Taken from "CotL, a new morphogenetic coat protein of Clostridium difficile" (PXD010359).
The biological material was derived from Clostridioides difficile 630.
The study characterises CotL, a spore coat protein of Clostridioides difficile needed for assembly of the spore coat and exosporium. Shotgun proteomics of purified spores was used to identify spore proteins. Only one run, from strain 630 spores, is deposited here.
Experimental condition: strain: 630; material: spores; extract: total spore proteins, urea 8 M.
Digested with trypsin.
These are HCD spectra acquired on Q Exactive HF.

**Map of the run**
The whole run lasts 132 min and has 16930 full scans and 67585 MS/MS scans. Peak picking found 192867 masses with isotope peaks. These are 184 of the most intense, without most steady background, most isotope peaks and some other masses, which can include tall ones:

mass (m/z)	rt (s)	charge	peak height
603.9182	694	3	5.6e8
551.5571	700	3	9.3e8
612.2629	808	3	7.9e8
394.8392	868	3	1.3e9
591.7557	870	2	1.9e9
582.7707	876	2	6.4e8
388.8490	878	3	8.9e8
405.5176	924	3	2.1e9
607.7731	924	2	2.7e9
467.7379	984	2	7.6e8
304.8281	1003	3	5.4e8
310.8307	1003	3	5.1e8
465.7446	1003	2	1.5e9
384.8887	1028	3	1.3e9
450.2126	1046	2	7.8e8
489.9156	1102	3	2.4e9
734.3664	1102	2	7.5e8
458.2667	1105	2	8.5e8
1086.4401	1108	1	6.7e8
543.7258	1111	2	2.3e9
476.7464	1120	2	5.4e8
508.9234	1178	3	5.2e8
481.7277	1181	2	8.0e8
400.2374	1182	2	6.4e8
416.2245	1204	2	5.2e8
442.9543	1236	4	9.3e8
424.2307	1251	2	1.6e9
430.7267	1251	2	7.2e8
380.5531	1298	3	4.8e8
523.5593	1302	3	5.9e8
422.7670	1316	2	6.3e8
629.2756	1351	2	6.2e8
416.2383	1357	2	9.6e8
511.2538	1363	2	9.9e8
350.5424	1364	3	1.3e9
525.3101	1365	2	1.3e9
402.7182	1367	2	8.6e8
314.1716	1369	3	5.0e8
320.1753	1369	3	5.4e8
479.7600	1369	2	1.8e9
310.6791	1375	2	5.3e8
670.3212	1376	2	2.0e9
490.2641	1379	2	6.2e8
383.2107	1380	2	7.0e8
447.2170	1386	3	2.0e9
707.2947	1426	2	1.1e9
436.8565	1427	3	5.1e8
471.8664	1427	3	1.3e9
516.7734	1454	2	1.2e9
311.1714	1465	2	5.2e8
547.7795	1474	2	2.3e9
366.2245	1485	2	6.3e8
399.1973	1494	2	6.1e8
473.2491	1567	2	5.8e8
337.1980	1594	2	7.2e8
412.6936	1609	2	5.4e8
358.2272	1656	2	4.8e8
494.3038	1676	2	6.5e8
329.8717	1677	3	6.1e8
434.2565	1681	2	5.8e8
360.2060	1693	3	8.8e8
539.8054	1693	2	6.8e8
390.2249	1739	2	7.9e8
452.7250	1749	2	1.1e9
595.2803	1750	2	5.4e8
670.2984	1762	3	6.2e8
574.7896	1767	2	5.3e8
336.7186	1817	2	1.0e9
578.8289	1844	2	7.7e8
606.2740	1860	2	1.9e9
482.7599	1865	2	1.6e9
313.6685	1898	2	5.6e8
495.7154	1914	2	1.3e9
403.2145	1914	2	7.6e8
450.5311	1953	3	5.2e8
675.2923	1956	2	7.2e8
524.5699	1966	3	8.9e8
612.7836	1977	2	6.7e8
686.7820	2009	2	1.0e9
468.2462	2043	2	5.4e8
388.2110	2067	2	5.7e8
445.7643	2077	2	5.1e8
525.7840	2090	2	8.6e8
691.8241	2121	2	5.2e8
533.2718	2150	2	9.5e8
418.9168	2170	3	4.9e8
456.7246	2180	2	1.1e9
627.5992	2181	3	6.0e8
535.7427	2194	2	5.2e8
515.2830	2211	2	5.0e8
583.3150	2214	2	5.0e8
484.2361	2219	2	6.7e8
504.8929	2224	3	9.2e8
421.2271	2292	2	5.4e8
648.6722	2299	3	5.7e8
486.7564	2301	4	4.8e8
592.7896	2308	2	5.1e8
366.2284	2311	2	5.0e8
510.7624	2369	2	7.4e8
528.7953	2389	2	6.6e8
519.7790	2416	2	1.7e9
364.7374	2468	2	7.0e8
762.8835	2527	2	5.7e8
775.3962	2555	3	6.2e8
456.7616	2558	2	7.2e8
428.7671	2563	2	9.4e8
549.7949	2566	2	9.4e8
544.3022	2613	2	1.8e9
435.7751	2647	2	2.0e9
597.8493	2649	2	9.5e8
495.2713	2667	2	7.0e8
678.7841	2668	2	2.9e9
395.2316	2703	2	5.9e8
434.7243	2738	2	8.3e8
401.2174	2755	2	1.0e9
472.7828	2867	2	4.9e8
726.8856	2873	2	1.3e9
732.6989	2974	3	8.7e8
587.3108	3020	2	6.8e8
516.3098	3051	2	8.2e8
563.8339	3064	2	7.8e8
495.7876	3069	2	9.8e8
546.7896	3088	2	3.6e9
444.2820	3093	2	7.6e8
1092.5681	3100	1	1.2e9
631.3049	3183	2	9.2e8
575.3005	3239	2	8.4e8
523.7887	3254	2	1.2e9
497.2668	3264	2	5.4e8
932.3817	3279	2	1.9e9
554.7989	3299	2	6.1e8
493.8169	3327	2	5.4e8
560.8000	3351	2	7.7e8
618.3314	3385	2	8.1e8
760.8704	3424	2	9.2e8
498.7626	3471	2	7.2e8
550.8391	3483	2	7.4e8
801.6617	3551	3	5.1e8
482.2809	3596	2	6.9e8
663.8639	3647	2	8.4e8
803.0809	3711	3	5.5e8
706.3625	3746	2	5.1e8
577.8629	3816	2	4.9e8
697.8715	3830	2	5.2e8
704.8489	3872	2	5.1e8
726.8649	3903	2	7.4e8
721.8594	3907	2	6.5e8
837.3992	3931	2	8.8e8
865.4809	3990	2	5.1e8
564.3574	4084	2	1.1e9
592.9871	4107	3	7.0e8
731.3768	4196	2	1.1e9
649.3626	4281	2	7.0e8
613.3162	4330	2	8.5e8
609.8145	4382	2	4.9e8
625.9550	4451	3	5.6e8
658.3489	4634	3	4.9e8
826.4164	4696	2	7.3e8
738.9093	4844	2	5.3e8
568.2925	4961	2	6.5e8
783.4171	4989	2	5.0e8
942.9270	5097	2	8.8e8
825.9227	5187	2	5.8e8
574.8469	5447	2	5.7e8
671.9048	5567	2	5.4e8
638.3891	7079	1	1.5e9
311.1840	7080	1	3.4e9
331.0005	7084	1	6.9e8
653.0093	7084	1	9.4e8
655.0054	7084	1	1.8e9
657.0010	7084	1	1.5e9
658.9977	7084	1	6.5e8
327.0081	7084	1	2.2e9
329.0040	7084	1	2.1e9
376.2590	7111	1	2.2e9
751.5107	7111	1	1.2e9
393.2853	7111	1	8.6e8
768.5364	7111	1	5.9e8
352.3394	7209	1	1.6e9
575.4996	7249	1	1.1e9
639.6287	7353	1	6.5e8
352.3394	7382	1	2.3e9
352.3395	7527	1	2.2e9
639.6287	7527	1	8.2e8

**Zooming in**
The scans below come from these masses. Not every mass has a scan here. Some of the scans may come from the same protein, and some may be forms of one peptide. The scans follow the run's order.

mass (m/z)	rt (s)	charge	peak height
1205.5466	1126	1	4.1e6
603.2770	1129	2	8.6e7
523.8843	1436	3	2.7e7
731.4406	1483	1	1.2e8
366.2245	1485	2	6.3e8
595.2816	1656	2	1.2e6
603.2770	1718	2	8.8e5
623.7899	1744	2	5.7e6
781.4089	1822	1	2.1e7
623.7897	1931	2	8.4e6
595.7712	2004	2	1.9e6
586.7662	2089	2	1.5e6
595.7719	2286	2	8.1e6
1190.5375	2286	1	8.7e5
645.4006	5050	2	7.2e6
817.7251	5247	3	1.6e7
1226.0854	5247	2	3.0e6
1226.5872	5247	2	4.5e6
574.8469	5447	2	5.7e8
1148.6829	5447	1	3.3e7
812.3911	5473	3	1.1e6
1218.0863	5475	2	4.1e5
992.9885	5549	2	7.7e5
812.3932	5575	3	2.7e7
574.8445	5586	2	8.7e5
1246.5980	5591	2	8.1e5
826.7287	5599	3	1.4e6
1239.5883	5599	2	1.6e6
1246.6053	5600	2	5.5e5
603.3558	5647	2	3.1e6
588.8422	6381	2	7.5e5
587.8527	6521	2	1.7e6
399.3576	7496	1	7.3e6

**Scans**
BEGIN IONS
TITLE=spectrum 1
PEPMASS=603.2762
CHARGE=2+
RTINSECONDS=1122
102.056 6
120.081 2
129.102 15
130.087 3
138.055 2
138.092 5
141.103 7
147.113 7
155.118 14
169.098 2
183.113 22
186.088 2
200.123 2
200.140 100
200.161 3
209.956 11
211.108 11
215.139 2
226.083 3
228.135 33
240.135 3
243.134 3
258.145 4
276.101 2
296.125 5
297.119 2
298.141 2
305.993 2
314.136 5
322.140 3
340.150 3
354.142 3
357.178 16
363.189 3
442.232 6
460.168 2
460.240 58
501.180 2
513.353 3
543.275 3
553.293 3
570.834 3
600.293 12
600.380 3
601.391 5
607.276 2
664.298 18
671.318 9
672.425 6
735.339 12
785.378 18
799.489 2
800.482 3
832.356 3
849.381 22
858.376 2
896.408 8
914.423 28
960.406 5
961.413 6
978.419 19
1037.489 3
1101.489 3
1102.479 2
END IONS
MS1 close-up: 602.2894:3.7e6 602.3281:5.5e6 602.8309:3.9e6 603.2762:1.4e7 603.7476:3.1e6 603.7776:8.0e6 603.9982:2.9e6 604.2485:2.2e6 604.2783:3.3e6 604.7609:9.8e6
Ranking:
1. NLENAGM[Oxidation]PSEK - confident, 99%
Source protein: Peroxiredoxin (cotE, Q18BV5)
Identified fragments:
m/z 102.056: imm. E
m/z 129.102: y1-H2O
m/z 130.087: y1-NH3
m/z 147.113: y1
m/z 186.088: NA internal
m/z 200.140: a2
m/z 211.108: b2-NH3
m/z 215.139: LE-CO internal
m/z 228.135: b2
m/z 243.134: LE internal
m/z 258.145: y2-H2O
m/z 276.101: AGM[Oxidation] internal
m/z 296.125: PSE-H2O internal
m/z 314.136: PSE internal
m/z 340.150: b3-NH3
m/z 357.178: b3
m/z 363.189: y3
m/z 442.232: y4-H2O
m/z 460.240: y4
m/z 543.275: y5-CH4SO
m/z 607.276: y5
m/z 664.298: y6
m/z 735.339: y7
m/z 785.378: y8-CH4SO
m/z 832.356: y8-NH3
m/z 849.381: y8
m/z 914.423: y9-CH4SO
m/z 960.406: y9-H2O
m/z 978.419: y9

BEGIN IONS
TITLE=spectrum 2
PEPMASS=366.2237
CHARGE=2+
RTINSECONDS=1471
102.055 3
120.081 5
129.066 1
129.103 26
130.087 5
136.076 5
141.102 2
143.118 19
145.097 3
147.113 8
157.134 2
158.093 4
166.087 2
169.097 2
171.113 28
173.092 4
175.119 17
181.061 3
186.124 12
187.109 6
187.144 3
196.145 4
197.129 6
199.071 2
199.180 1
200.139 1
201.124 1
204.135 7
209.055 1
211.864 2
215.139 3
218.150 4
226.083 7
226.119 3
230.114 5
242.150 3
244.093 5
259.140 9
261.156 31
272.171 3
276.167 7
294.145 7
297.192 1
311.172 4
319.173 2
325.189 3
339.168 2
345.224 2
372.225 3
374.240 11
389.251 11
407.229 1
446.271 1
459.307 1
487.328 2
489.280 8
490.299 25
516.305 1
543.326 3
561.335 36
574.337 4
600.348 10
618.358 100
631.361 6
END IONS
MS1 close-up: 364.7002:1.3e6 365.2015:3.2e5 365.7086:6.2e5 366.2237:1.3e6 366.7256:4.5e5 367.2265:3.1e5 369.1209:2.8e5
Ranking:
1. LGATITR - confident, 99%
Source protein: Peroxiredoxin (cotE, Q18BV5)
Identified fragments:
m/z 129.066: GA internal
m/z 143.118: a2
m/z 145.097: AT-CO internal
m/z 158.093: y1-NH3
m/z 171.113: b2
m/z 173.092: AT internal
m/z 175.119: y1
m/z 187.144: TI-CO internal
m/z 197.129: TI-H2O internal
m/z 215.139: TI internal
m/z 230.114: GAT internal
m/z 242.150: b3
m/z 259.140: y2-NH3
m/z 276.167: y2
m/z 325.189: b4-H2O
m/z 372.225: y3-NH3
m/z 389.251: y3
m/z 490.299: y4
m/z 543.326: y5-H2O
m/z 561.335: y5
m/z 600.348: y6-H2O
m/z 618.358: y6

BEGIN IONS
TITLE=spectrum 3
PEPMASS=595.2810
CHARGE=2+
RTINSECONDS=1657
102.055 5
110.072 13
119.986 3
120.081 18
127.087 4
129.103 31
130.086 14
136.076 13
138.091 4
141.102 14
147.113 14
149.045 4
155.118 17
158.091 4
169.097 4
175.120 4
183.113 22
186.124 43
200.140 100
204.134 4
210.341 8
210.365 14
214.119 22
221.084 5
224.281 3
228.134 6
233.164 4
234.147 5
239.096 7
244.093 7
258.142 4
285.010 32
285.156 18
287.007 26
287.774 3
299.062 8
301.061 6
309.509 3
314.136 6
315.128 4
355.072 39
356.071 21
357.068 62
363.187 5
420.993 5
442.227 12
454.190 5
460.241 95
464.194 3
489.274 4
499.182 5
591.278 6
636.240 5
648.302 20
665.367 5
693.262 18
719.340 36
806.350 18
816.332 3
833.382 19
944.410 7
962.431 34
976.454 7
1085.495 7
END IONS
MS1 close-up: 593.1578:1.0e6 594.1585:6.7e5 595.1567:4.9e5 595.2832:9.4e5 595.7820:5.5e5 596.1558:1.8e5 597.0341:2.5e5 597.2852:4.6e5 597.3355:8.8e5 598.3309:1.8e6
Compared with scan 1, this peptide measures about 15.99 Da lighter. Recurring here: scan 1's b2, y1, y3 and y4. Shifted by that mass: scan 1's y5 to 591.278, y6 to 648.302, y7 to 719.340, y8 to 833.382, y9 to 962.431.
Ranking:
1. NLENAGMPSEK - confident, 99%
Source protein: Peroxiredoxin (cotE, Q18BV5)
Identified fragments:
m/z 102.055: imm. E
m/z 129.103: y1-H2O
m/z 130.086: y1-NH3
m/z 147.113: y1
m/z 200.140: a2
m/z 228.134: b2
m/z 258.142: y2-H2O
m/z 314.136: PSE internal
m/z 315.128: ENA internal
m/z 363.187: y3
m/z 442.227: y4-H2O
m/z 454.190: b4-NH3
m/z 460.241: y4
m/z 591.278: y5
m/z 648.302: y6
m/z 719.340: y7
m/z 833.382: y8
m/z 944.410: y9-H2O
m/z 962.431: y9

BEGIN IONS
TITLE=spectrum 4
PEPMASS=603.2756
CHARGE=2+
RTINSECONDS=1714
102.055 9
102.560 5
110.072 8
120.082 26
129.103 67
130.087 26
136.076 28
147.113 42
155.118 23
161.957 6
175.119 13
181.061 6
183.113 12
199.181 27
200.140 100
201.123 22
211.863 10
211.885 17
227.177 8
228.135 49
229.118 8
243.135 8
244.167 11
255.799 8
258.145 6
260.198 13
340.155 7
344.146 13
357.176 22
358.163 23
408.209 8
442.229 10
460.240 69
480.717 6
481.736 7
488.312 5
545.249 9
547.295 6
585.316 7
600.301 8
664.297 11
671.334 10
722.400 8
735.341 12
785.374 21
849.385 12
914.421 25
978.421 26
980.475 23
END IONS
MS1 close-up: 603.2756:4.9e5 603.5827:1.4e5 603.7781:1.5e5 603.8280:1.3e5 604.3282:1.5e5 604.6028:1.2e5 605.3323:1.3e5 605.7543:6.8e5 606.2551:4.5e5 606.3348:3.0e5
The same precursor as scan 1, but 10 min later. Shared peaks include scan 1's b2, b3, y1, y4, y6, y7, y8 and y9.
Ranking:
1. NLENAGM[Oxidation]PSEK - confident, 99%
Source protein: Peroxiredoxin (cotE, Q18BV5)
Identified fragments:
m/z 102.055: imm. E
m/z 129.103: y1-H2O
m/z 130.087: y1-NH3
m/z 147.113: y1
m/z 200.140: a2
m/z 228.135: b2
m/z 243.135: LE internal
m/z 258.145: y2-H2O
m/z 340.155: b3-NH3
m/z 357.176: b3
m/z 442.229: y4-H2O
m/z 460.240: y4
m/z 600.301: y6-CH4SO
m/z 664.297: y6
m/z 671.334: y7-CH4SO
m/z 735.341: y7
m/z 785.374: y8-CH4SO
m/z 849.385: y8
m/z 914.421: y9-CH4SO
m/z 978.421: y9

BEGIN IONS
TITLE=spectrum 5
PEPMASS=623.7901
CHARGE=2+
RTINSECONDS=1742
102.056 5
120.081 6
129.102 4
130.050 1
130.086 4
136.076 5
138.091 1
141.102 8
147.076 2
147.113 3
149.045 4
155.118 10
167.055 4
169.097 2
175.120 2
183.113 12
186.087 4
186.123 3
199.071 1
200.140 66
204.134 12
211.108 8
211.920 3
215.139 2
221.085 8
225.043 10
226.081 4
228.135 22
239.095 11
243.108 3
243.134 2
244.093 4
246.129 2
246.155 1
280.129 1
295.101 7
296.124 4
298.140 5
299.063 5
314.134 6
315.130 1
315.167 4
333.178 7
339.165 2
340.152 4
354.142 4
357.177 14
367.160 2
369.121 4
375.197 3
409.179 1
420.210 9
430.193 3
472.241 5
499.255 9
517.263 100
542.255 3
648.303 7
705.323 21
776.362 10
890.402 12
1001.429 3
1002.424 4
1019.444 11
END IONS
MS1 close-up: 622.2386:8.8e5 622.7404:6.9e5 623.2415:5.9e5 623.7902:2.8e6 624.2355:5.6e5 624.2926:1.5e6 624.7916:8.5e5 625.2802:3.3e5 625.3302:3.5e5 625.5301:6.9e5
Against scan 3, this peptide measures about 57.02 Da heavier. Shared peaks include that scan's b2 and y1. Shifted by that mass: that scan's y3 to 420.210, y4 to 517.263, y5 to 648.303, y6 to 705.323, y7 to 776.362.
Ranking:
1. NLENAGMPSE[Carbamidomethyl]K - leaning, 65%
2. NLENAGMPSEK[Carbamidomethyl] - doubtful, 10%
The fragments leave the site open.
Source protein: Peroxiredoxin (cotE, Q18BV5), if the peptide is right
Identified fragments for the leading candidate:
m/z 102.056: imm. E
m/z 129.102: y1-H2O
m/z 130.086: y1-NH3
m/z 147.113: y1
m/z 186.087: NA internal
m/z 200.140: a2
m/z 211.108: b2-NH3
m/z 215.139: LE-CO internal
m/z 226.081: EN-H2O internal
m/z 228.135: b2
m/z 243.108: NAG internal
m/z 243.134: LE internal
m/z 244.093: EN internal
m/z 315.130: ENA internal
m/z 315.167: y2-H2O
m/z 333.178: y2
m/z 339.165: b3-H2O
m/z 340.152: b3-NH3
m/z 357.177: b3
m/z 420.210: y3
m/z 499.255: y4-H2O
m/z 517.263: y4
m/z 542.255: b5
m/z 648.303: y5
m/z 705.323: y6
m/z 776.362: y7
m/z 890.402: y8
m/z 1001.429: y9-H2O
m/z 1002.424: y9-NH3
m/z 1019.444: y9

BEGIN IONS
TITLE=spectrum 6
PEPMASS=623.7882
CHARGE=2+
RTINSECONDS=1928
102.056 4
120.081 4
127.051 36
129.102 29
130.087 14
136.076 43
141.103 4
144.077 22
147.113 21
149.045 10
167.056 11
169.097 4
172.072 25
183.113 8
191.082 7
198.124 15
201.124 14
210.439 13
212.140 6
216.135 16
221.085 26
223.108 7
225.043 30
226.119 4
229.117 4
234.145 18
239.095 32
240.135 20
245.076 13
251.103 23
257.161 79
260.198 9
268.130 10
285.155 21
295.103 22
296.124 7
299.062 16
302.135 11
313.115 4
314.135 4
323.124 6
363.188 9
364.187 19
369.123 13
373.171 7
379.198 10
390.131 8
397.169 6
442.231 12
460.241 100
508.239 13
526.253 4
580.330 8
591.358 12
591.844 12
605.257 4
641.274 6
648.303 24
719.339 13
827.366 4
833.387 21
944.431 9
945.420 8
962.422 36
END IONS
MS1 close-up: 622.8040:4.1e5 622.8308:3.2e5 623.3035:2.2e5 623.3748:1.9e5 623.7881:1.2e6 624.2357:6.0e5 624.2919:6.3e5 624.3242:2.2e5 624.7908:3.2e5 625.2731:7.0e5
Against scan 3, this peptide measures about 57.01 Da heavier. Recurring here: scan 3's y1, y3, y4, y6, y7, y8 and y9. Shifted by that mass: scan 3's b2 to 285.155.
Ranking:
1. [Carbamidomethyl]-NLENAGMPSEK - leaning, 80%
Source protein: Peroxiredoxin (cotE, Q18BV5), if the peptide is right
Identified fragments:
m/z 102.056: imm. E
m/z 129.102: y1-H2O
m/z 130.087: y1-NH3
m/z 144.077: a1
m/z 147.113: y1
m/z 172.072: b1
m/z 257.161: a2
m/z 268.130: b2-NH3
m/z 285.155: b2
m/z 296.124: PSE-H2O internal
m/z 314.135: PSE internal
m/z 363.188: y3
m/z 397.169: b3-NH3
m/z 442.231: y4-H2O
m/z 460.241: y4
m/z 648.303: y6
m/z 719.339: y7
m/z 833.387: y8
m/z 962.422: y9

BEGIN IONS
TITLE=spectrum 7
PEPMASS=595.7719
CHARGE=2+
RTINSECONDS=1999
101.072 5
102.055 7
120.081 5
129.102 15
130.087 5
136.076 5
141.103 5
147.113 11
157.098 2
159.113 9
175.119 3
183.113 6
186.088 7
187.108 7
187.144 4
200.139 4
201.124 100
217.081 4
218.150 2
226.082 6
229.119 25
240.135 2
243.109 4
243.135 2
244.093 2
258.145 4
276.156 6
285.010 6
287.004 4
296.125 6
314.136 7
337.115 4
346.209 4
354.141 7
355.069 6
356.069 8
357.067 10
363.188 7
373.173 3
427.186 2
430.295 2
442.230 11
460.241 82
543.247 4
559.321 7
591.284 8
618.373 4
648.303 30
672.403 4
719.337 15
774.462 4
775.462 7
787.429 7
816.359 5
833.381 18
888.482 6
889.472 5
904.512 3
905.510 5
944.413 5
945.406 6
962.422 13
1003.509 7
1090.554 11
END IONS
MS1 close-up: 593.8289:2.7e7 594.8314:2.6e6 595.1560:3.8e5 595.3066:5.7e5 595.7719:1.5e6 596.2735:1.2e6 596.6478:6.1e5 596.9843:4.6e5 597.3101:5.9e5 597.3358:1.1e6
Compared with scan 3, this peptide measures about 0.98 Da heavier. Shared peaks include scan 3's y1, y3, y4, y5, y6, y7, y8 and y9. Moved by the same mass: scan 3's b2 to 229.119.
Ranking:
1. N[Deamidated]LENAGMPSEK - confident, 98%
Source protein: Peroxiredoxin (cotE, Q18BV5)
Identified fragments:
m/z 102.055: imm. E
m/z 129.102: y1-H2O
m/z 130.087: y1-NH3
m/z 147.113: y1
m/z 186.088: NA internal
m/z 201.124: a2
m/z 217.081: SE internal
m/z 226.082: EN-H2O internal
m/z 229.119: b2
m/z 243.109: NAG internal
m/z 243.135: LE internal
m/z 244.093: EN internal
m/z 258.145: y2-H2O
m/z 276.156: y2
m/z 296.125: PSE-H2O internal
m/z 314.136: PSE internal
m/z 363.188: y3
m/z 442.230: y4-H2O
m/z 460.241: y4
m/z 543.247: b5
m/z 591.284: y5
m/z 648.303: y6
m/z 719.337: y7
m/z 816.359: y8-NH3
m/z 833.381: y8
m/z 944.413: y9-H2O
m/z 945.406: y9-NH3
m/z 962.422: y9

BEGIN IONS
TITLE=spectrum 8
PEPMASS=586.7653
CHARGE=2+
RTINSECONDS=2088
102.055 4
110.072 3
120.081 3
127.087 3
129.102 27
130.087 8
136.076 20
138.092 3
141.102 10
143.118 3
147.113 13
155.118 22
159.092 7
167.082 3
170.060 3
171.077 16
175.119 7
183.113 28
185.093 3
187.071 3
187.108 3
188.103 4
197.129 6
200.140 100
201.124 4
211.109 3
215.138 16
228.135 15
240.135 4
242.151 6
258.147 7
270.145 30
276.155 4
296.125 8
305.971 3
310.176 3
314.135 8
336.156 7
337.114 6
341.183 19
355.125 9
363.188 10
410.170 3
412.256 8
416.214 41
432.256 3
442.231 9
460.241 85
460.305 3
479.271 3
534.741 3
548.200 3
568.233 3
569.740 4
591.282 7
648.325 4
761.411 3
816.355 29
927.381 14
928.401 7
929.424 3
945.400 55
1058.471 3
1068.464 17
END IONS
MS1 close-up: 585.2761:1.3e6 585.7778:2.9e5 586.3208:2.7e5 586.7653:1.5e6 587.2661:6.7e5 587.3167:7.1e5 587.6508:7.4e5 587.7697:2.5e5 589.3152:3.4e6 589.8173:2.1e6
Relative to scan 3, the neutral mass is about 17.03 Da lighter. Shared peaks include scan 3's b2, y1, y3, y4 and y5. Moved by the same mass: scan 3's y8 to 816.355, y9 to 945.400.
Ranking:
1. NLEN[Ammonia-loss]AGMPSEK - leaning, 70%
Source protein: Peroxiredoxin (cotE, Q18BV5), if the peptide is right
Identified fragments:
m/z 102.055: imm. E
m/z 129.102: y1-H2O
m/z 130.087: y1-NH3
m/z 147.113: y1
m/z 167.082: PS-H2O internal
m/z 185.093: PS internal
m/z 200.140: a2
m/z 211.109: b2-NH3
m/z 228.135: b2
m/z 258.147: y2-H2O
m/z 276.155: y2
m/z 296.125: PSE-H2O internal
m/z 314.135: PSE internal
m/z 355.125: EN[Ammonia-loss]AG internal
m/z 363.188: y3
m/z 442.231: y4-H2O
m/z 460.241: y4
m/z 591.282: y5
m/z 816.355: y8
m/z 927.381: y9-H2O
m/z 945.400: y9
m/z 1058.471: y10

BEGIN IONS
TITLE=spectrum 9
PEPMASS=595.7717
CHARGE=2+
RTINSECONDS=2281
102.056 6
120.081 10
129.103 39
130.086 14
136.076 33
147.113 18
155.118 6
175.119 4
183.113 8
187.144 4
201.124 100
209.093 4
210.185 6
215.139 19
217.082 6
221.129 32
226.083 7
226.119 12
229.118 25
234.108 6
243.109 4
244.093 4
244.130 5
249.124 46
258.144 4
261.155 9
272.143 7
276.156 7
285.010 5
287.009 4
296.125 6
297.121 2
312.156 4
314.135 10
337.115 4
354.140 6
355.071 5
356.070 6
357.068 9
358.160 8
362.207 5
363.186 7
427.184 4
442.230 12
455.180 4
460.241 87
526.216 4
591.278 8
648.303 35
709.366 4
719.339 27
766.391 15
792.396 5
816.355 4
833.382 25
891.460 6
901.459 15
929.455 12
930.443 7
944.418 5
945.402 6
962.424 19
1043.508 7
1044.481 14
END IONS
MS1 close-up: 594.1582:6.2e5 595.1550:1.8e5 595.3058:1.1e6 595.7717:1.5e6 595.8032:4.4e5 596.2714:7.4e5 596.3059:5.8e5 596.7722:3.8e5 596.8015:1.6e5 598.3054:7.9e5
Same precursor as scan 7, but 5 min later. Shared peaks include scan 7's y2, y3, y4, y5, y6, y7, y8 and y9.
Ranking:
1. N[Deamidated]LENAGMPSEK - fairly confident, 95%
Source protein: Peroxiredoxin (cotE, Q18BV5)
Identified fragments:
m/z 102.056: imm. E
m/z 129.103: y1-H2O
m/z 130.086: y1-NH3
m/z 147.113: y1
m/z 201.124: a2
m/z 217.082: SE internal
m/z 226.083: EN-H2O internal
m/z 229.118: b2
m/z 243.109: NAG internal
m/z 244.093: EN internal
m/z 258.144: y2-H2O
m/z 276.156: y2
m/z 296.125: PSE-H2O internal
m/z 314.135: PSE internal
m/z 358.160: b3
m/z 363.186: y3
m/z 442.230: y4-H2O
m/z 455.180: b4-NH3
m/z 460.241: y4
m/z 526.216: b5-NH3
m/z 591.278: y5
m/z 648.303: y6
m/z 719.339: y7
m/z 816.355: y8-NH3
m/z 833.382: y8
m/z 944.418: y9-H2O
m/z 945.402: y9-NH3
m/z 962.424: y9

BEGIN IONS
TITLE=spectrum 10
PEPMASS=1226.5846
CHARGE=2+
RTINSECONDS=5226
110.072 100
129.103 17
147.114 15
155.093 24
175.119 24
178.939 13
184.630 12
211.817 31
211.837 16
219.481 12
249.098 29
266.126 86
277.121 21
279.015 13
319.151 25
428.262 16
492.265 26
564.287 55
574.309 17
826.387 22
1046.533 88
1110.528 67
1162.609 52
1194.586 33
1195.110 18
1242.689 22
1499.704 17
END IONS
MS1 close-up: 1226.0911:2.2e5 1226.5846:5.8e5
Ranking:
1. HQANLFDSDLSLPGYSVDAM[Oxidation]VR via the M+1 peak - fairly confident, 90%
Source protein: Peroxiredoxin (cotE, Q18BV5)
Identified fragments:
m/z 110.072: imm. H
m/z 175.119: y1
m/z 249.098: b2-NH3
m/z 266.126: b2
m/z 319.151: b3-H2O
m/z 428.262: y4-CH4SO
m/z 492.265: y4
m/z 564.287: b5
m/z 826.387: b7
m/z 1046.533: y10-CH4SO
m/z 1110.528: y10

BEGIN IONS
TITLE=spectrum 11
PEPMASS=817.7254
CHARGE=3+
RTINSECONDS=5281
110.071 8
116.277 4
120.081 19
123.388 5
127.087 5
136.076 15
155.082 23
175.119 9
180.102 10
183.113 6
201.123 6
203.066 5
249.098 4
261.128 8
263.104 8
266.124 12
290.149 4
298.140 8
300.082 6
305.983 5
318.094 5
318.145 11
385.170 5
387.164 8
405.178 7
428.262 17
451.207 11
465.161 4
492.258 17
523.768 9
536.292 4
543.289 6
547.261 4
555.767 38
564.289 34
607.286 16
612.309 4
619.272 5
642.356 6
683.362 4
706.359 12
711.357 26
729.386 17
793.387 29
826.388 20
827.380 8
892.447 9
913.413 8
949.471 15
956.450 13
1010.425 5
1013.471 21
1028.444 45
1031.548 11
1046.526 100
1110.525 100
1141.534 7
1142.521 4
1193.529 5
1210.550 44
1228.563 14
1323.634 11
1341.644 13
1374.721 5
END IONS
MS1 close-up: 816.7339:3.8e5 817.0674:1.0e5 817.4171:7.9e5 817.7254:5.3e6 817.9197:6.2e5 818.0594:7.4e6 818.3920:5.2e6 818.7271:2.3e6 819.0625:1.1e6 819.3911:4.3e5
Ranking:
1. HQANLFDSDLSLPGYSVDAM[Oxidation]VR - confident, 99%
Source protein: Peroxiredoxin (cotE, Q18BV5)
Identified fragments:
m/z 110.071: imm. H
m/z 120.081: imm. F
m/z 127.087: PG-CO internal
m/z 136.076: imm. Y
m/z 155.082: PG internal
m/z 175.119: y1
m/z 183.113: LS-H2O internal
m/z 201.123: LS internal
m/z 203.066: DS internal
m/z 249.098: b2-NH3
m/z 263.104: FD internal
m/z 266.124: b2
m/z 300.082: DSD-H2O internal
m/z 318.094: DSD internal
m/z 318.145: PGY internal
m/z 405.178: b7-NH3 2+
m/z 428.262: y4-CH4SO
m/z 451.207: b4
m/z 465.161: FDSD internal
m/z 492.258: y4
m/z 523.768: y10-CH4SO 2+
m/z 536.292: a5
m/z 543.289: y5-CH4SO
m/z 547.261: b5-NH3
m/z 555.767: y10 2+
m/z 564.289: b5
m/z 607.286: y5
m/z 612.309: y11 2+
m/z 619.272: PGYSVD internal
m/z 642.356: y6-CH4SO
m/z 683.362: a6
m/z 706.359: y6
m/z 711.357: b6
m/z 729.386: y7-CH4SO
m/z 793.387: y7
m/z 826.388: b7
m/z 892.447: y8-CH4SO
m/z 913.413: b8
m/z 949.471: y9-CH4SO
m/z 956.450: y8
m/z 1010.425: b9-H2O
m/z 1013.471: y9
m/z 1028.444: b9
m/z 1046.526: y10-CH4SO
m/z 1110.525: y10
m/z 1141.534: b10
m/z 1210.550: b11-H2O
m/z 1228.563: b11
m/z 1323.634: b12-H2O
m/z 1341.644: b12

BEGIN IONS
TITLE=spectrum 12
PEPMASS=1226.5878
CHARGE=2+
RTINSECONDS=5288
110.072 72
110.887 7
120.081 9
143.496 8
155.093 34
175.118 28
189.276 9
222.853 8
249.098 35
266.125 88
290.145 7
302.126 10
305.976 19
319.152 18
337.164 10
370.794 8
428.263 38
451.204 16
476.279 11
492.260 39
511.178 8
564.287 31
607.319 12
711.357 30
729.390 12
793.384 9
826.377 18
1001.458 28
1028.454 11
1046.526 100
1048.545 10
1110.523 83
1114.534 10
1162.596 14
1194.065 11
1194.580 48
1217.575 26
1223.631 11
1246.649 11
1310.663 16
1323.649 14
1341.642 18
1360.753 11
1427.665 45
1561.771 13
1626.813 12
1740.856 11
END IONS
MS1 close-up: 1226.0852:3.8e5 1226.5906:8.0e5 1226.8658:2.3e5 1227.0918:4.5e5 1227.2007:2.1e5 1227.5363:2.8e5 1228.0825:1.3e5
Ranking:
1. HQANLFDSDLSLPGYSVDAM[Oxidation]VR via the M+1 peak - confident, 99%
Source protein: Peroxiredoxin (cotE, Q18BV5)
Identified fragments:
m/z 110.072: imm. H
m/z 120.081: imm. F
m/z 175.118: y1
m/z 249.098: b2-NH3
m/z 266.125: b2
m/z 319.152: b3-H2O
m/z 337.164: b3
m/z 428.263: y4-CH4SO
m/z 451.204: b4
m/z 492.260: y4
m/z 564.287: b5
m/z 711.357: b6
m/z 729.390: y7-CH4SO
m/z 793.384: y7
m/z 826.377: b7
m/z 1028.454: b9
m/z 1046.526: y10-CH4SO
m/z 1110.523: y10
m/z 1217.575: prec-NH3 2+
m/z 1246.649: y12-CH4SO
m/z 1310.663: y12
m/z 1323.649: b12-H2O
m/z 1341.642: b12

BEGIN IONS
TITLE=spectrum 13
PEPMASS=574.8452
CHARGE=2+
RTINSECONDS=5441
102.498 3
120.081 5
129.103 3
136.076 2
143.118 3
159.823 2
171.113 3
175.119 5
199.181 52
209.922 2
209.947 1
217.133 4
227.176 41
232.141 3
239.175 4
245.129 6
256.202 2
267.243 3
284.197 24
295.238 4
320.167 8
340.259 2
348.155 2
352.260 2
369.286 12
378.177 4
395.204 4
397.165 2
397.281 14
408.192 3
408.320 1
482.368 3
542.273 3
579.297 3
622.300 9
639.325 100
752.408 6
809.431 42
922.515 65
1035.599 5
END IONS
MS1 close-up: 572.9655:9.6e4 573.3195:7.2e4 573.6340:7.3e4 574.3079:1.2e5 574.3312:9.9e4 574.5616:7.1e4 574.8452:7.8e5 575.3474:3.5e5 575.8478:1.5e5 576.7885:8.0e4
Ranking:
1. ILLGIPFYGR - confident, 99%
Source protein: Peroxiredoxin (cotE, Q18BV5)
Identified fragments:
m/z 120.081: imm. F
m/z 136.076: imm. Y
m/z 143.118: LG-CO internal
m/z 171.113: LG internal
m/z 175.119: y1
m/z 199.181: a2
m/z 217.133: PF-CO internal
m/z 227.176: b2
m/z 232.141: y2
m/z 245.129: PF internal
m/z 284.197: LLG internal
m/z 320.167: y5 2+
m/z 340.259: b3
m/z 369.286: a4
m/z 378.177: y3-NH3
m/z 395.204: y3
m/z 397.281: b4
m/z 408.192: PFY internal
m/z 542.273: y4
m/z 622.300: y5-NH3
m/z 639.325: y5
m/z 752.408: y6
m/z 809.431: y7
m/z 922.515: y8
m/z 1035.599: y9

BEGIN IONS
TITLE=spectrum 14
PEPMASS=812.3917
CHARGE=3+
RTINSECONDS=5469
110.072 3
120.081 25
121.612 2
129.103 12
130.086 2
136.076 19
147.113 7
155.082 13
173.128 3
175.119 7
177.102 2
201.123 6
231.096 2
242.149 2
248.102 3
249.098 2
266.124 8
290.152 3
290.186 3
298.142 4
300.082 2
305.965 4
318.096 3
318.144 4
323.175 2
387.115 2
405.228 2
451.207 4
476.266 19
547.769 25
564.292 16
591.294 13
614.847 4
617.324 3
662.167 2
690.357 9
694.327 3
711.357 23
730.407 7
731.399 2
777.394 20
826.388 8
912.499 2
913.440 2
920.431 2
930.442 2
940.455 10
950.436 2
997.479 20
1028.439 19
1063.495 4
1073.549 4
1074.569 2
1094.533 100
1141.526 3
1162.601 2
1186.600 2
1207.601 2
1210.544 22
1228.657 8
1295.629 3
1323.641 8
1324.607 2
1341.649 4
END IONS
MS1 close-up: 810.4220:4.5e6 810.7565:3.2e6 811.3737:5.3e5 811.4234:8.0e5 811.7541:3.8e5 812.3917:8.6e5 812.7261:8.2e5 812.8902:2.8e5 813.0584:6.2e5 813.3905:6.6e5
Relative to scan 11, this peptide measures about 16.00 Da lighter. Shared peaks include scan 11's b4, b5, b6, b7, b9, b10, b12 and y1. Moved by the same mass: scan 11's y4 to 476.266, y5 to 591.294, y6 to 690.357, y7 to 777.394, y8 to 940.455.
Ranking:
1. HQANLFDSDLSLPGYSVDAMVR - confident, 99%
Source protein: Peroxiredoxin (cotE, Q18BV5)
Identified fragments:
m/z 110.072: imm. H
m/z 120.081: imm. F
m/z 136.076: imm. Y
m/z 155.082: PG internal
m/z 173.128: LS-CO internal
m/z 175.119: y1
m/z 201.123: LS internal
m/z 249.098: b2-NH3
m/z 266.124: b2
m/z 300.082: DSD-H2O internal
m/z 318.096: DSD internal
m/z 318.144: PGY internal
m/z 405.228: y3
m/z 451.207: b4
m/z 476.266: y4
m/z 547.769: y10 2+
m/z 564.292: b5
m/z 591.294: y5
m/z 690.357: y6
m/z 694.327: b6-NH3
m/z 711.357: b6
m/z 777.394: y7
m/z 826.388: b7
m/z 940.455: y8
m/z 997.479: y9
m/z 1028.439: b9
m/z 1094.533: y10
m/z 1141.526: b10
m/z 1207.601: y11
m/z 1210.544: b11-H2O
m/z 1323.641: b12-H2O
m/z 1324.607: b12-NH3
m/z 1341.649: b12

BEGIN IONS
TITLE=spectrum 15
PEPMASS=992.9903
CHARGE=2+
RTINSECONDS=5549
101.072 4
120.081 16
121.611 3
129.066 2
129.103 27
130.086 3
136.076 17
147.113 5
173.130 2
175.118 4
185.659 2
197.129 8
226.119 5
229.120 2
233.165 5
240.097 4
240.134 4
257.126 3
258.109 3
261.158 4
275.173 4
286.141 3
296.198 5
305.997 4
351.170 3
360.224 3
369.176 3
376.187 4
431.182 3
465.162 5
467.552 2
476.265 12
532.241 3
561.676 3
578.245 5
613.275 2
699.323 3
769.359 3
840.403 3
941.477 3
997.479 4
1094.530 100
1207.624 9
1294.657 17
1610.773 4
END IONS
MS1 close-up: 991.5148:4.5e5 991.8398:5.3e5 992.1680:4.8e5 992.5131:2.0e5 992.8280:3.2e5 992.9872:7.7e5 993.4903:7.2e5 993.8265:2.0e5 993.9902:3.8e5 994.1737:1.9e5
Relative to scan 14, this peptide measures about 450.19 Da lighter. Recurring here: that scan's y1, y4, y9, y10 and y11. Shifted by that mass: that scan's b9 to 578.245 (b5 here).
Ranking:
1. LFDSDLSLPGYSVDAMVR - confident, 99%
Source protein: Peroxiredoxin (cotE, Q18BV5)
Identified fragments:
m/z 120.081: imm. F
m/z 136.076: imm. Y
m/z 175.118: y1
m/z 229.120: DL internal
m/z 233.165: a2
m/z 261.158: b2
m/z 286.141: VDA internal
m/z 376.187: b3
m/z 465.162: FDSD internal
m/z 476.265: y4
m/z 578.245: b5
m/z 997.479: y9
m/z 1094.530: y10
m/z 1207.624: y11
m/z 1294.657: y12

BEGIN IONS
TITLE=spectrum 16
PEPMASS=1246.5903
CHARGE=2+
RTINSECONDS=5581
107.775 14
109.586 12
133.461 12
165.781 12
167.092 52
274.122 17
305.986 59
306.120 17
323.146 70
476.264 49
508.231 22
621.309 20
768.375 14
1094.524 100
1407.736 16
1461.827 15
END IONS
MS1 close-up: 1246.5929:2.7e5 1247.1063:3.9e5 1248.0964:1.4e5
Ranking:
1. H[Carbamidomethyl]QANLFDSDLSLPGYSVDAMVR - doubtful, 25%
2. [Carbamidomethyl]-HQANLFDSDLSLPGYSVDAMVR - doubtful, 15%
The fragments leave the site open.
Source protein: Peroxiredoxin (cotE, Q18BV5), if the peptide is right
Identified fragments for the leading candidate:
m/z 167.092: a1
m/z 306.120: b2-NH3
m/z 323.146: b2
m/z 476.264: y4
m/z 508.231: b4
m/z 621.309: b5
m/z 768.375: b6
m/z 1094.524: y10
m/z 1407.736: y13

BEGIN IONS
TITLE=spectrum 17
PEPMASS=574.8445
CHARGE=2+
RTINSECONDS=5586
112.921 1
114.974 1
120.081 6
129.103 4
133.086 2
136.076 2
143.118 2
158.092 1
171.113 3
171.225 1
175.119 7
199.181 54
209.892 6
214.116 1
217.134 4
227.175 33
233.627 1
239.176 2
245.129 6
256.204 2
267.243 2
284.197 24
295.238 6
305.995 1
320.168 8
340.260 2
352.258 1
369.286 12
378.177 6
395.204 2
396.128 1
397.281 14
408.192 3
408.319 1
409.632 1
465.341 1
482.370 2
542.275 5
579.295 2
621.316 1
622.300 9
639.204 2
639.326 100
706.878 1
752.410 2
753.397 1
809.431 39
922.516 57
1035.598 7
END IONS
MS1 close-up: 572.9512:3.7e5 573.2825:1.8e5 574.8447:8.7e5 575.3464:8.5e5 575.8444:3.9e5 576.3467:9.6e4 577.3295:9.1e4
Same precursor as scan 13, but 2 min later. Shared peaks include that scan's y3, y4, y5, y5 2+, y6, y7, y8 and y9.
Ranking:
1. ILLGIPFYGR - confident, 99%
Source protein: Peroxiredoxin (cotE, Q18BV5)
Identified fragments:
m/z 120.081: imm. F
m/z 136.076: imm. Y
m/z 143.118: LG-CO internal
m/z 158.092: y1-NH3
m/z 171.113: LG internal
m/z 175.119: y1
m/z 199.181: a2
m/z 217.134: PF-CO internal
m/z 227.175: b2
m/z 245.129: PF internal
m/z 284.197: LLG internal
m/z 320.168: y5 2+
m/z 340.260: b3
m/z 369.286: a4
m/z 378.177: y3-NH3
m/z 395.204: y3
m/z 397.281: b4
m/z 408.192: PFY internal
m/z 542.275: y4
m/z 622.300: y5-NH3
m/z 639.326: y5
m/z 752.410: y6
m/z 809.431: y7
m/z 922.516: y8
m/z 1035.598: y9

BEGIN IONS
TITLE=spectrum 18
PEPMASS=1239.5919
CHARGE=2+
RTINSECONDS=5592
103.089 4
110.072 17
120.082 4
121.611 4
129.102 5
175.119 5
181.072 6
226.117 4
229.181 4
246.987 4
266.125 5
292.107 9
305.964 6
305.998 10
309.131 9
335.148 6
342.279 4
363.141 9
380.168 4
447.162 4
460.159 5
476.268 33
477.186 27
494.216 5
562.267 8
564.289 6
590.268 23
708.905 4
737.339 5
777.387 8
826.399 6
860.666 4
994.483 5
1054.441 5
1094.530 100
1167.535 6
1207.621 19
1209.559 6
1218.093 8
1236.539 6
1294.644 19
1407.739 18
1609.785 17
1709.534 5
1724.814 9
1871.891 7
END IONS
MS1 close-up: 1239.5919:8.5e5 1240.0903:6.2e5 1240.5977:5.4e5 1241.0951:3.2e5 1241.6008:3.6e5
Compared with scan 14, this peptide measures about 43.02 Da heavier. Recurring here: scan 14's y1, y4, y7, y10 and y11. Shifted by that mass: scan 14's b2 to 309.131, b4 to 494.216.
Ranking:
1. [Carbamyl]-HQANLFDSDLSLPGYSVDAMVR - fairly confident, 90%
Source protein: Peroxiredoxin (cotE, Q18BV5)
Identified fragments:
m/z 110.072: imm. H
m/z 120.082: imm. F
m/z 175.119: y1
m/z 181.072: b1
m/z 292.107: b2-NH3
m/z 309.131: b2
m/z 363.141: b3-NH3
m/z 380.168: b3
m/z 476.268: y4
m/z 477.186: b4-NH3
m/z 494.216: b4
m/z 590.268: b5-NH3
m/z 737.339: b6-NH3
m/z 777.387: y7
m/z 1054.441: b9-NH3
m/z 1094.530: y10
m/z 1207.621: y11
m/z 1294.644: y12
m/z 1407.739: y13
m/z 1609.785: y15
m/z 1724.814: y16
m/z 1871.891: y17

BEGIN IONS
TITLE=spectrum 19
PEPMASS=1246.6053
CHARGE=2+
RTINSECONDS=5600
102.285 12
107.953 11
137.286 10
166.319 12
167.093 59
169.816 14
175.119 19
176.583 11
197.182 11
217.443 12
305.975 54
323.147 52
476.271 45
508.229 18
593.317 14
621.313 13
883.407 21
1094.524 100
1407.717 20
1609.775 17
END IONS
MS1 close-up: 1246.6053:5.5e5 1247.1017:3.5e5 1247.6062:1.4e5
Ranking:
1. [Carbamidomethyl]-HQANLFDSDLSLPGYSVDAMVR - doubtful, 25%
2. H[Carbamidomethyl]QANLFDSDLSLPGYSVDAMVR - doubtful, 15%
The fragments leave the site open.
Source protein: Peroxiredoxin (cotE, Q18BV5), if the peptide is right
Identified fragments for the leading candidate:
m/z 167.093: a1
m/z 175.119: y1
m/z 323.147: b2
m/z 476.271: y4
m/z 508.229: b4
m/z 593.317: a5
m/z 621.313: b5
m/z 883.407: b7
m/z 1094.524: y10
m/z 1407.717: y13
m/z 1609.775: y15

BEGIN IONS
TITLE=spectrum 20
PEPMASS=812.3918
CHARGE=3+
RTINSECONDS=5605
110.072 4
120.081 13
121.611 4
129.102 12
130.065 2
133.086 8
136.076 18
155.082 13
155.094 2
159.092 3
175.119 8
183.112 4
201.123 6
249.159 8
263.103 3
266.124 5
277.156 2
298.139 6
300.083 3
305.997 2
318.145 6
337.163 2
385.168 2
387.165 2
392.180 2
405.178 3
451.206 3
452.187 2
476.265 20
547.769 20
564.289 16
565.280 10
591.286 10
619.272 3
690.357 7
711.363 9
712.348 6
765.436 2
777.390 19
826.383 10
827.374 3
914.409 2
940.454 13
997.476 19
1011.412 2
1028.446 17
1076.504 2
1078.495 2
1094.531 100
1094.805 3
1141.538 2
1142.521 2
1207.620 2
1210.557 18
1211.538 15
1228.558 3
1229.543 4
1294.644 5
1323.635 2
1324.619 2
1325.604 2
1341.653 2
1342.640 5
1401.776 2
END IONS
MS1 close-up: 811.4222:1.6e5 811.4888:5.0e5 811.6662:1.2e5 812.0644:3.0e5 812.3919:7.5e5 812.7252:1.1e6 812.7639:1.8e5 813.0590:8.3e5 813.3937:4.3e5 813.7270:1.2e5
The same precursor as scan 14, but 2 min later. Recurring here: scan 14's y5, y6, y7, y8, y9, y10, y10 2+ and y11.
Ranking:
1. HQANLFDSDLSLPGYSVDAMVR - confident, 99%
Source protein: Peroxiredoxin (cotE, Q18BV5)
Identified fragments:
m/z 110.072: imm. H
m/z 120.081: imm. F
m/z 136.076: imm. Y
m/z 155.082: PG internal
m/z 175.119: y1
m/z 183.112: LS-H2O internal
m/z 201.123: LS internal
m/z 263.103: FD internal
m/z 266.124: b2
m/z 318.145: PGY internal
m/z 337.163: b3
m/z 405.178: b7-NH3 2+
m/z 451.206: b4
m/z 476.265: y4
m/z 547.769: y10 2+
m/z 564.289: b5
m/z 591.286: y5
m/z 619.272: PGYSVD internal
m/z 690.357: y6
m/z 711.363: b6
m/z 777.390: y7
m/z 826.383: b7
m/z 940.454: y8
m/z 997.476: y9
m/z 1011.412: b9-NH3
m/z 1028.446: b9
m/z 1094.531: y10
m/z 1141.538: b10
m/z 1207.620: y11
m/z 1210.557: b11-H2O
m/z 1211.538: b11-NH3
m/z 1228.558: b11
m/z 1294.644: y12
m/z 1323.635: b12-H2O
m/z 1324.619: b12-NH3
m/z 1341.653: b12

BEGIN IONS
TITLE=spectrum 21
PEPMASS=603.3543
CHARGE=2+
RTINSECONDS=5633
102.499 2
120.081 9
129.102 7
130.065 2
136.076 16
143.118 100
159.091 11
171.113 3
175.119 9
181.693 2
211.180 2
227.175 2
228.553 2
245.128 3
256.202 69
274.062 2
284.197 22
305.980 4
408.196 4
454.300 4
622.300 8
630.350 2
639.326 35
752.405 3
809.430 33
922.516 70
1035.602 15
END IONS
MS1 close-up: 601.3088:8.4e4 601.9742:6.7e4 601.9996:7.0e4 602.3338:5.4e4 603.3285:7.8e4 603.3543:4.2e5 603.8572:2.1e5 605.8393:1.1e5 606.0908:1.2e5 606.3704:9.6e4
Compared with scan 13, this peptide measures about 57.02 Da heavier. Shared peaks include scan 13's y1, y5, y6, y7, y8 and y9. Shifted by that mass: that scan's b2 to 284.197, b4 to 454.300.
Ranking:
1. [Carbamidomethyl]-ILLGIPFYGR - fairly confident, 85%
Source protein: Peroxiredoxin (cotE, Q18BV5)
Identified fragments:
m/z 120.081: imm. F
m/z 136.076: imm. Y
m/z 143.118: a1
m/z 171.113: b1
m/z 175.119: y1
m/z 227.175: LL internal
m/z 245.128: PF internal
m/z 256.202: a2
m/z 284.197: b2
m/z 454.300: b4
m/z 622.300: y5-NH3
m/z 639.326: y5
m/z 752.405: y6
m/z 809.430: y7
m/z 922.516: y8
m/z 1035.602: y9

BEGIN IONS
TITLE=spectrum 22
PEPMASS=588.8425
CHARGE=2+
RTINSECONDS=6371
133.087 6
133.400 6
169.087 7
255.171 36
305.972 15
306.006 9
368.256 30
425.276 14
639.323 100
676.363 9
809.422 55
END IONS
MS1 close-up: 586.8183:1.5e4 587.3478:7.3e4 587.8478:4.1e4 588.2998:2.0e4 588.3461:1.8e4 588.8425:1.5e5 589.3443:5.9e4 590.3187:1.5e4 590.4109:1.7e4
Ranking:
1. [Formyl]-ILLGIPFYGR - tentative, 40%
Source protein: Peroxiredoxin (cotE, Q18BV5), if the peptide is right
Identified fragments:
m/z 255.171: b2
m/z 368.256: b3
m/z 425.276: b4
m/z 639.323: y5
m/z 809.422: y7

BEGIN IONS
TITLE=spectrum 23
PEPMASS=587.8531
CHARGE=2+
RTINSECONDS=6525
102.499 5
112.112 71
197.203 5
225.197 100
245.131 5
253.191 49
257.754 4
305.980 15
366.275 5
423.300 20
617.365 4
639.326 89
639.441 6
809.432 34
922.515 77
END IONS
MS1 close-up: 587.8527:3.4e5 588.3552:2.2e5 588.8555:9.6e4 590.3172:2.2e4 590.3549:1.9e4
Ranking:
1. [Delta:H(2)C(2)]-ILLGIPFYGR - tentative, 40%
Source protein: Peroxiredoxin (cotE, Q18BV5), if the peptide is right
Identified fragments:
m/z 112.112: a1
m/z 225.197: a2
m/z 245.131: PF internal
m/z 253.191: b2
m/z 366.275: b3
m/z 423.300: b4
m/z 639.326: y5
m/z 809.432: y7
m/z 922.515: y8

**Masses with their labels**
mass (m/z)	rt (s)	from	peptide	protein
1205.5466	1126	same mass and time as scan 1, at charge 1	NLENAGM[Oxidation]PSEK	cotE
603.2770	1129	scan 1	NLENAGM[Oxidation]PSEK	cotE
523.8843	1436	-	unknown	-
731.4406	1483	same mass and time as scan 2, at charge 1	LGATITR	cotE
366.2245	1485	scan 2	LGATITR	cotE
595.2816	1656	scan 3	NLENAGMPSEK	cotE
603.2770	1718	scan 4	NLENAGM[Oxidation]PSEK	cotE
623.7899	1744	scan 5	NLENAGMPSE[Carbamidomethyl]K (uncertain)	cotE, if the peptide is right
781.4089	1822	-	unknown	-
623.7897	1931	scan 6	[Carbamidomethyl]-NLENAGMPSEK (uncertain)	cotE, if the peptide is right
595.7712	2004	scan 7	N[Deamidated]LENAGMPSEK	cotE
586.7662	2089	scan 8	NLEN[Ammonia-loss]AGMPSEK (uncertain)	cotE, if the peptide is right
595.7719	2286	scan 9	N[Deamidated]LENAGMPSEK	cotE
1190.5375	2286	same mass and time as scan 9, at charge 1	N[Deamidated]LENAGMPSEK	cotE
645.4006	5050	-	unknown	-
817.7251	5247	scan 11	HQANLFDSDLSLPGYSVDAM[Oxidation]VR	cotE
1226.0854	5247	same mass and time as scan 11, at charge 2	HQANLFDSDLSLPGYSVDAM[Oxidation]VR	cotE
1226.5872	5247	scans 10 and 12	HQANLFDSDLSLPGYSVDAM[Oxidation]VR via the M+1 peak	cotE
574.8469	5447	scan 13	ILLGIPFYGR	cotE
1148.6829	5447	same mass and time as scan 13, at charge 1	ILLGIPFYGR	cotE
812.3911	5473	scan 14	HQANLFDSDLSLPGYSVDAMVR	cotE
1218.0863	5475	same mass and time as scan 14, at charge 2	HQANLFDSDLSLPGYSVDAMVR	cotE
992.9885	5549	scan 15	LFDSDLSLPGYSVDAMVR	cotE
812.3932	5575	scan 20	HQANLFDSDLSLPGYSVDAMVR	cotE
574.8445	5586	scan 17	ILLGIPFYGR	cotE
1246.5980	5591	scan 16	H[Carbamidomethyl]QANLFDSDLSLPGYSVDAMVR (only a guess)	cotE, if the peptide is right
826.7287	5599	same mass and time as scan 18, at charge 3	[Carbamyl]-HQANLFDSDLSLPGYSVDAMVR	cotE
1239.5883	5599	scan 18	[Carbamyl]-HQANLFDSDLSLPGYSVDAMVR	cotE
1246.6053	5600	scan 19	[Carbamidomethyl]-HQANLFDSDLSLPGYSVDAMVR (only a guess)	cotE, if the peptide is right
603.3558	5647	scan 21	[Carbamidomethyl]-ILLGIPFYGR	cotE
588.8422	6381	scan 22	[Formyl]-ILLGIPFYGR (only a guess)	cotE, if the peptide is right
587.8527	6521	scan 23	[Delta:H(2)C(2)]-ILLGIPFYGR (only a guess)	cotE, if the peptide is right
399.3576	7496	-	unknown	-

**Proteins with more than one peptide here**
- Scans 1, 2, 3, 4, 7, 9, 10, 11, 12, 13, 14, 15, 17, 18, 20 and 21: 5 peptides of Peroxiredoxin (cotE, Q18BV5). These scans cover residues 566-615 of its 712 residues. Scans 5, 6, 8, 16, 19, 22 and 23 may belong here too.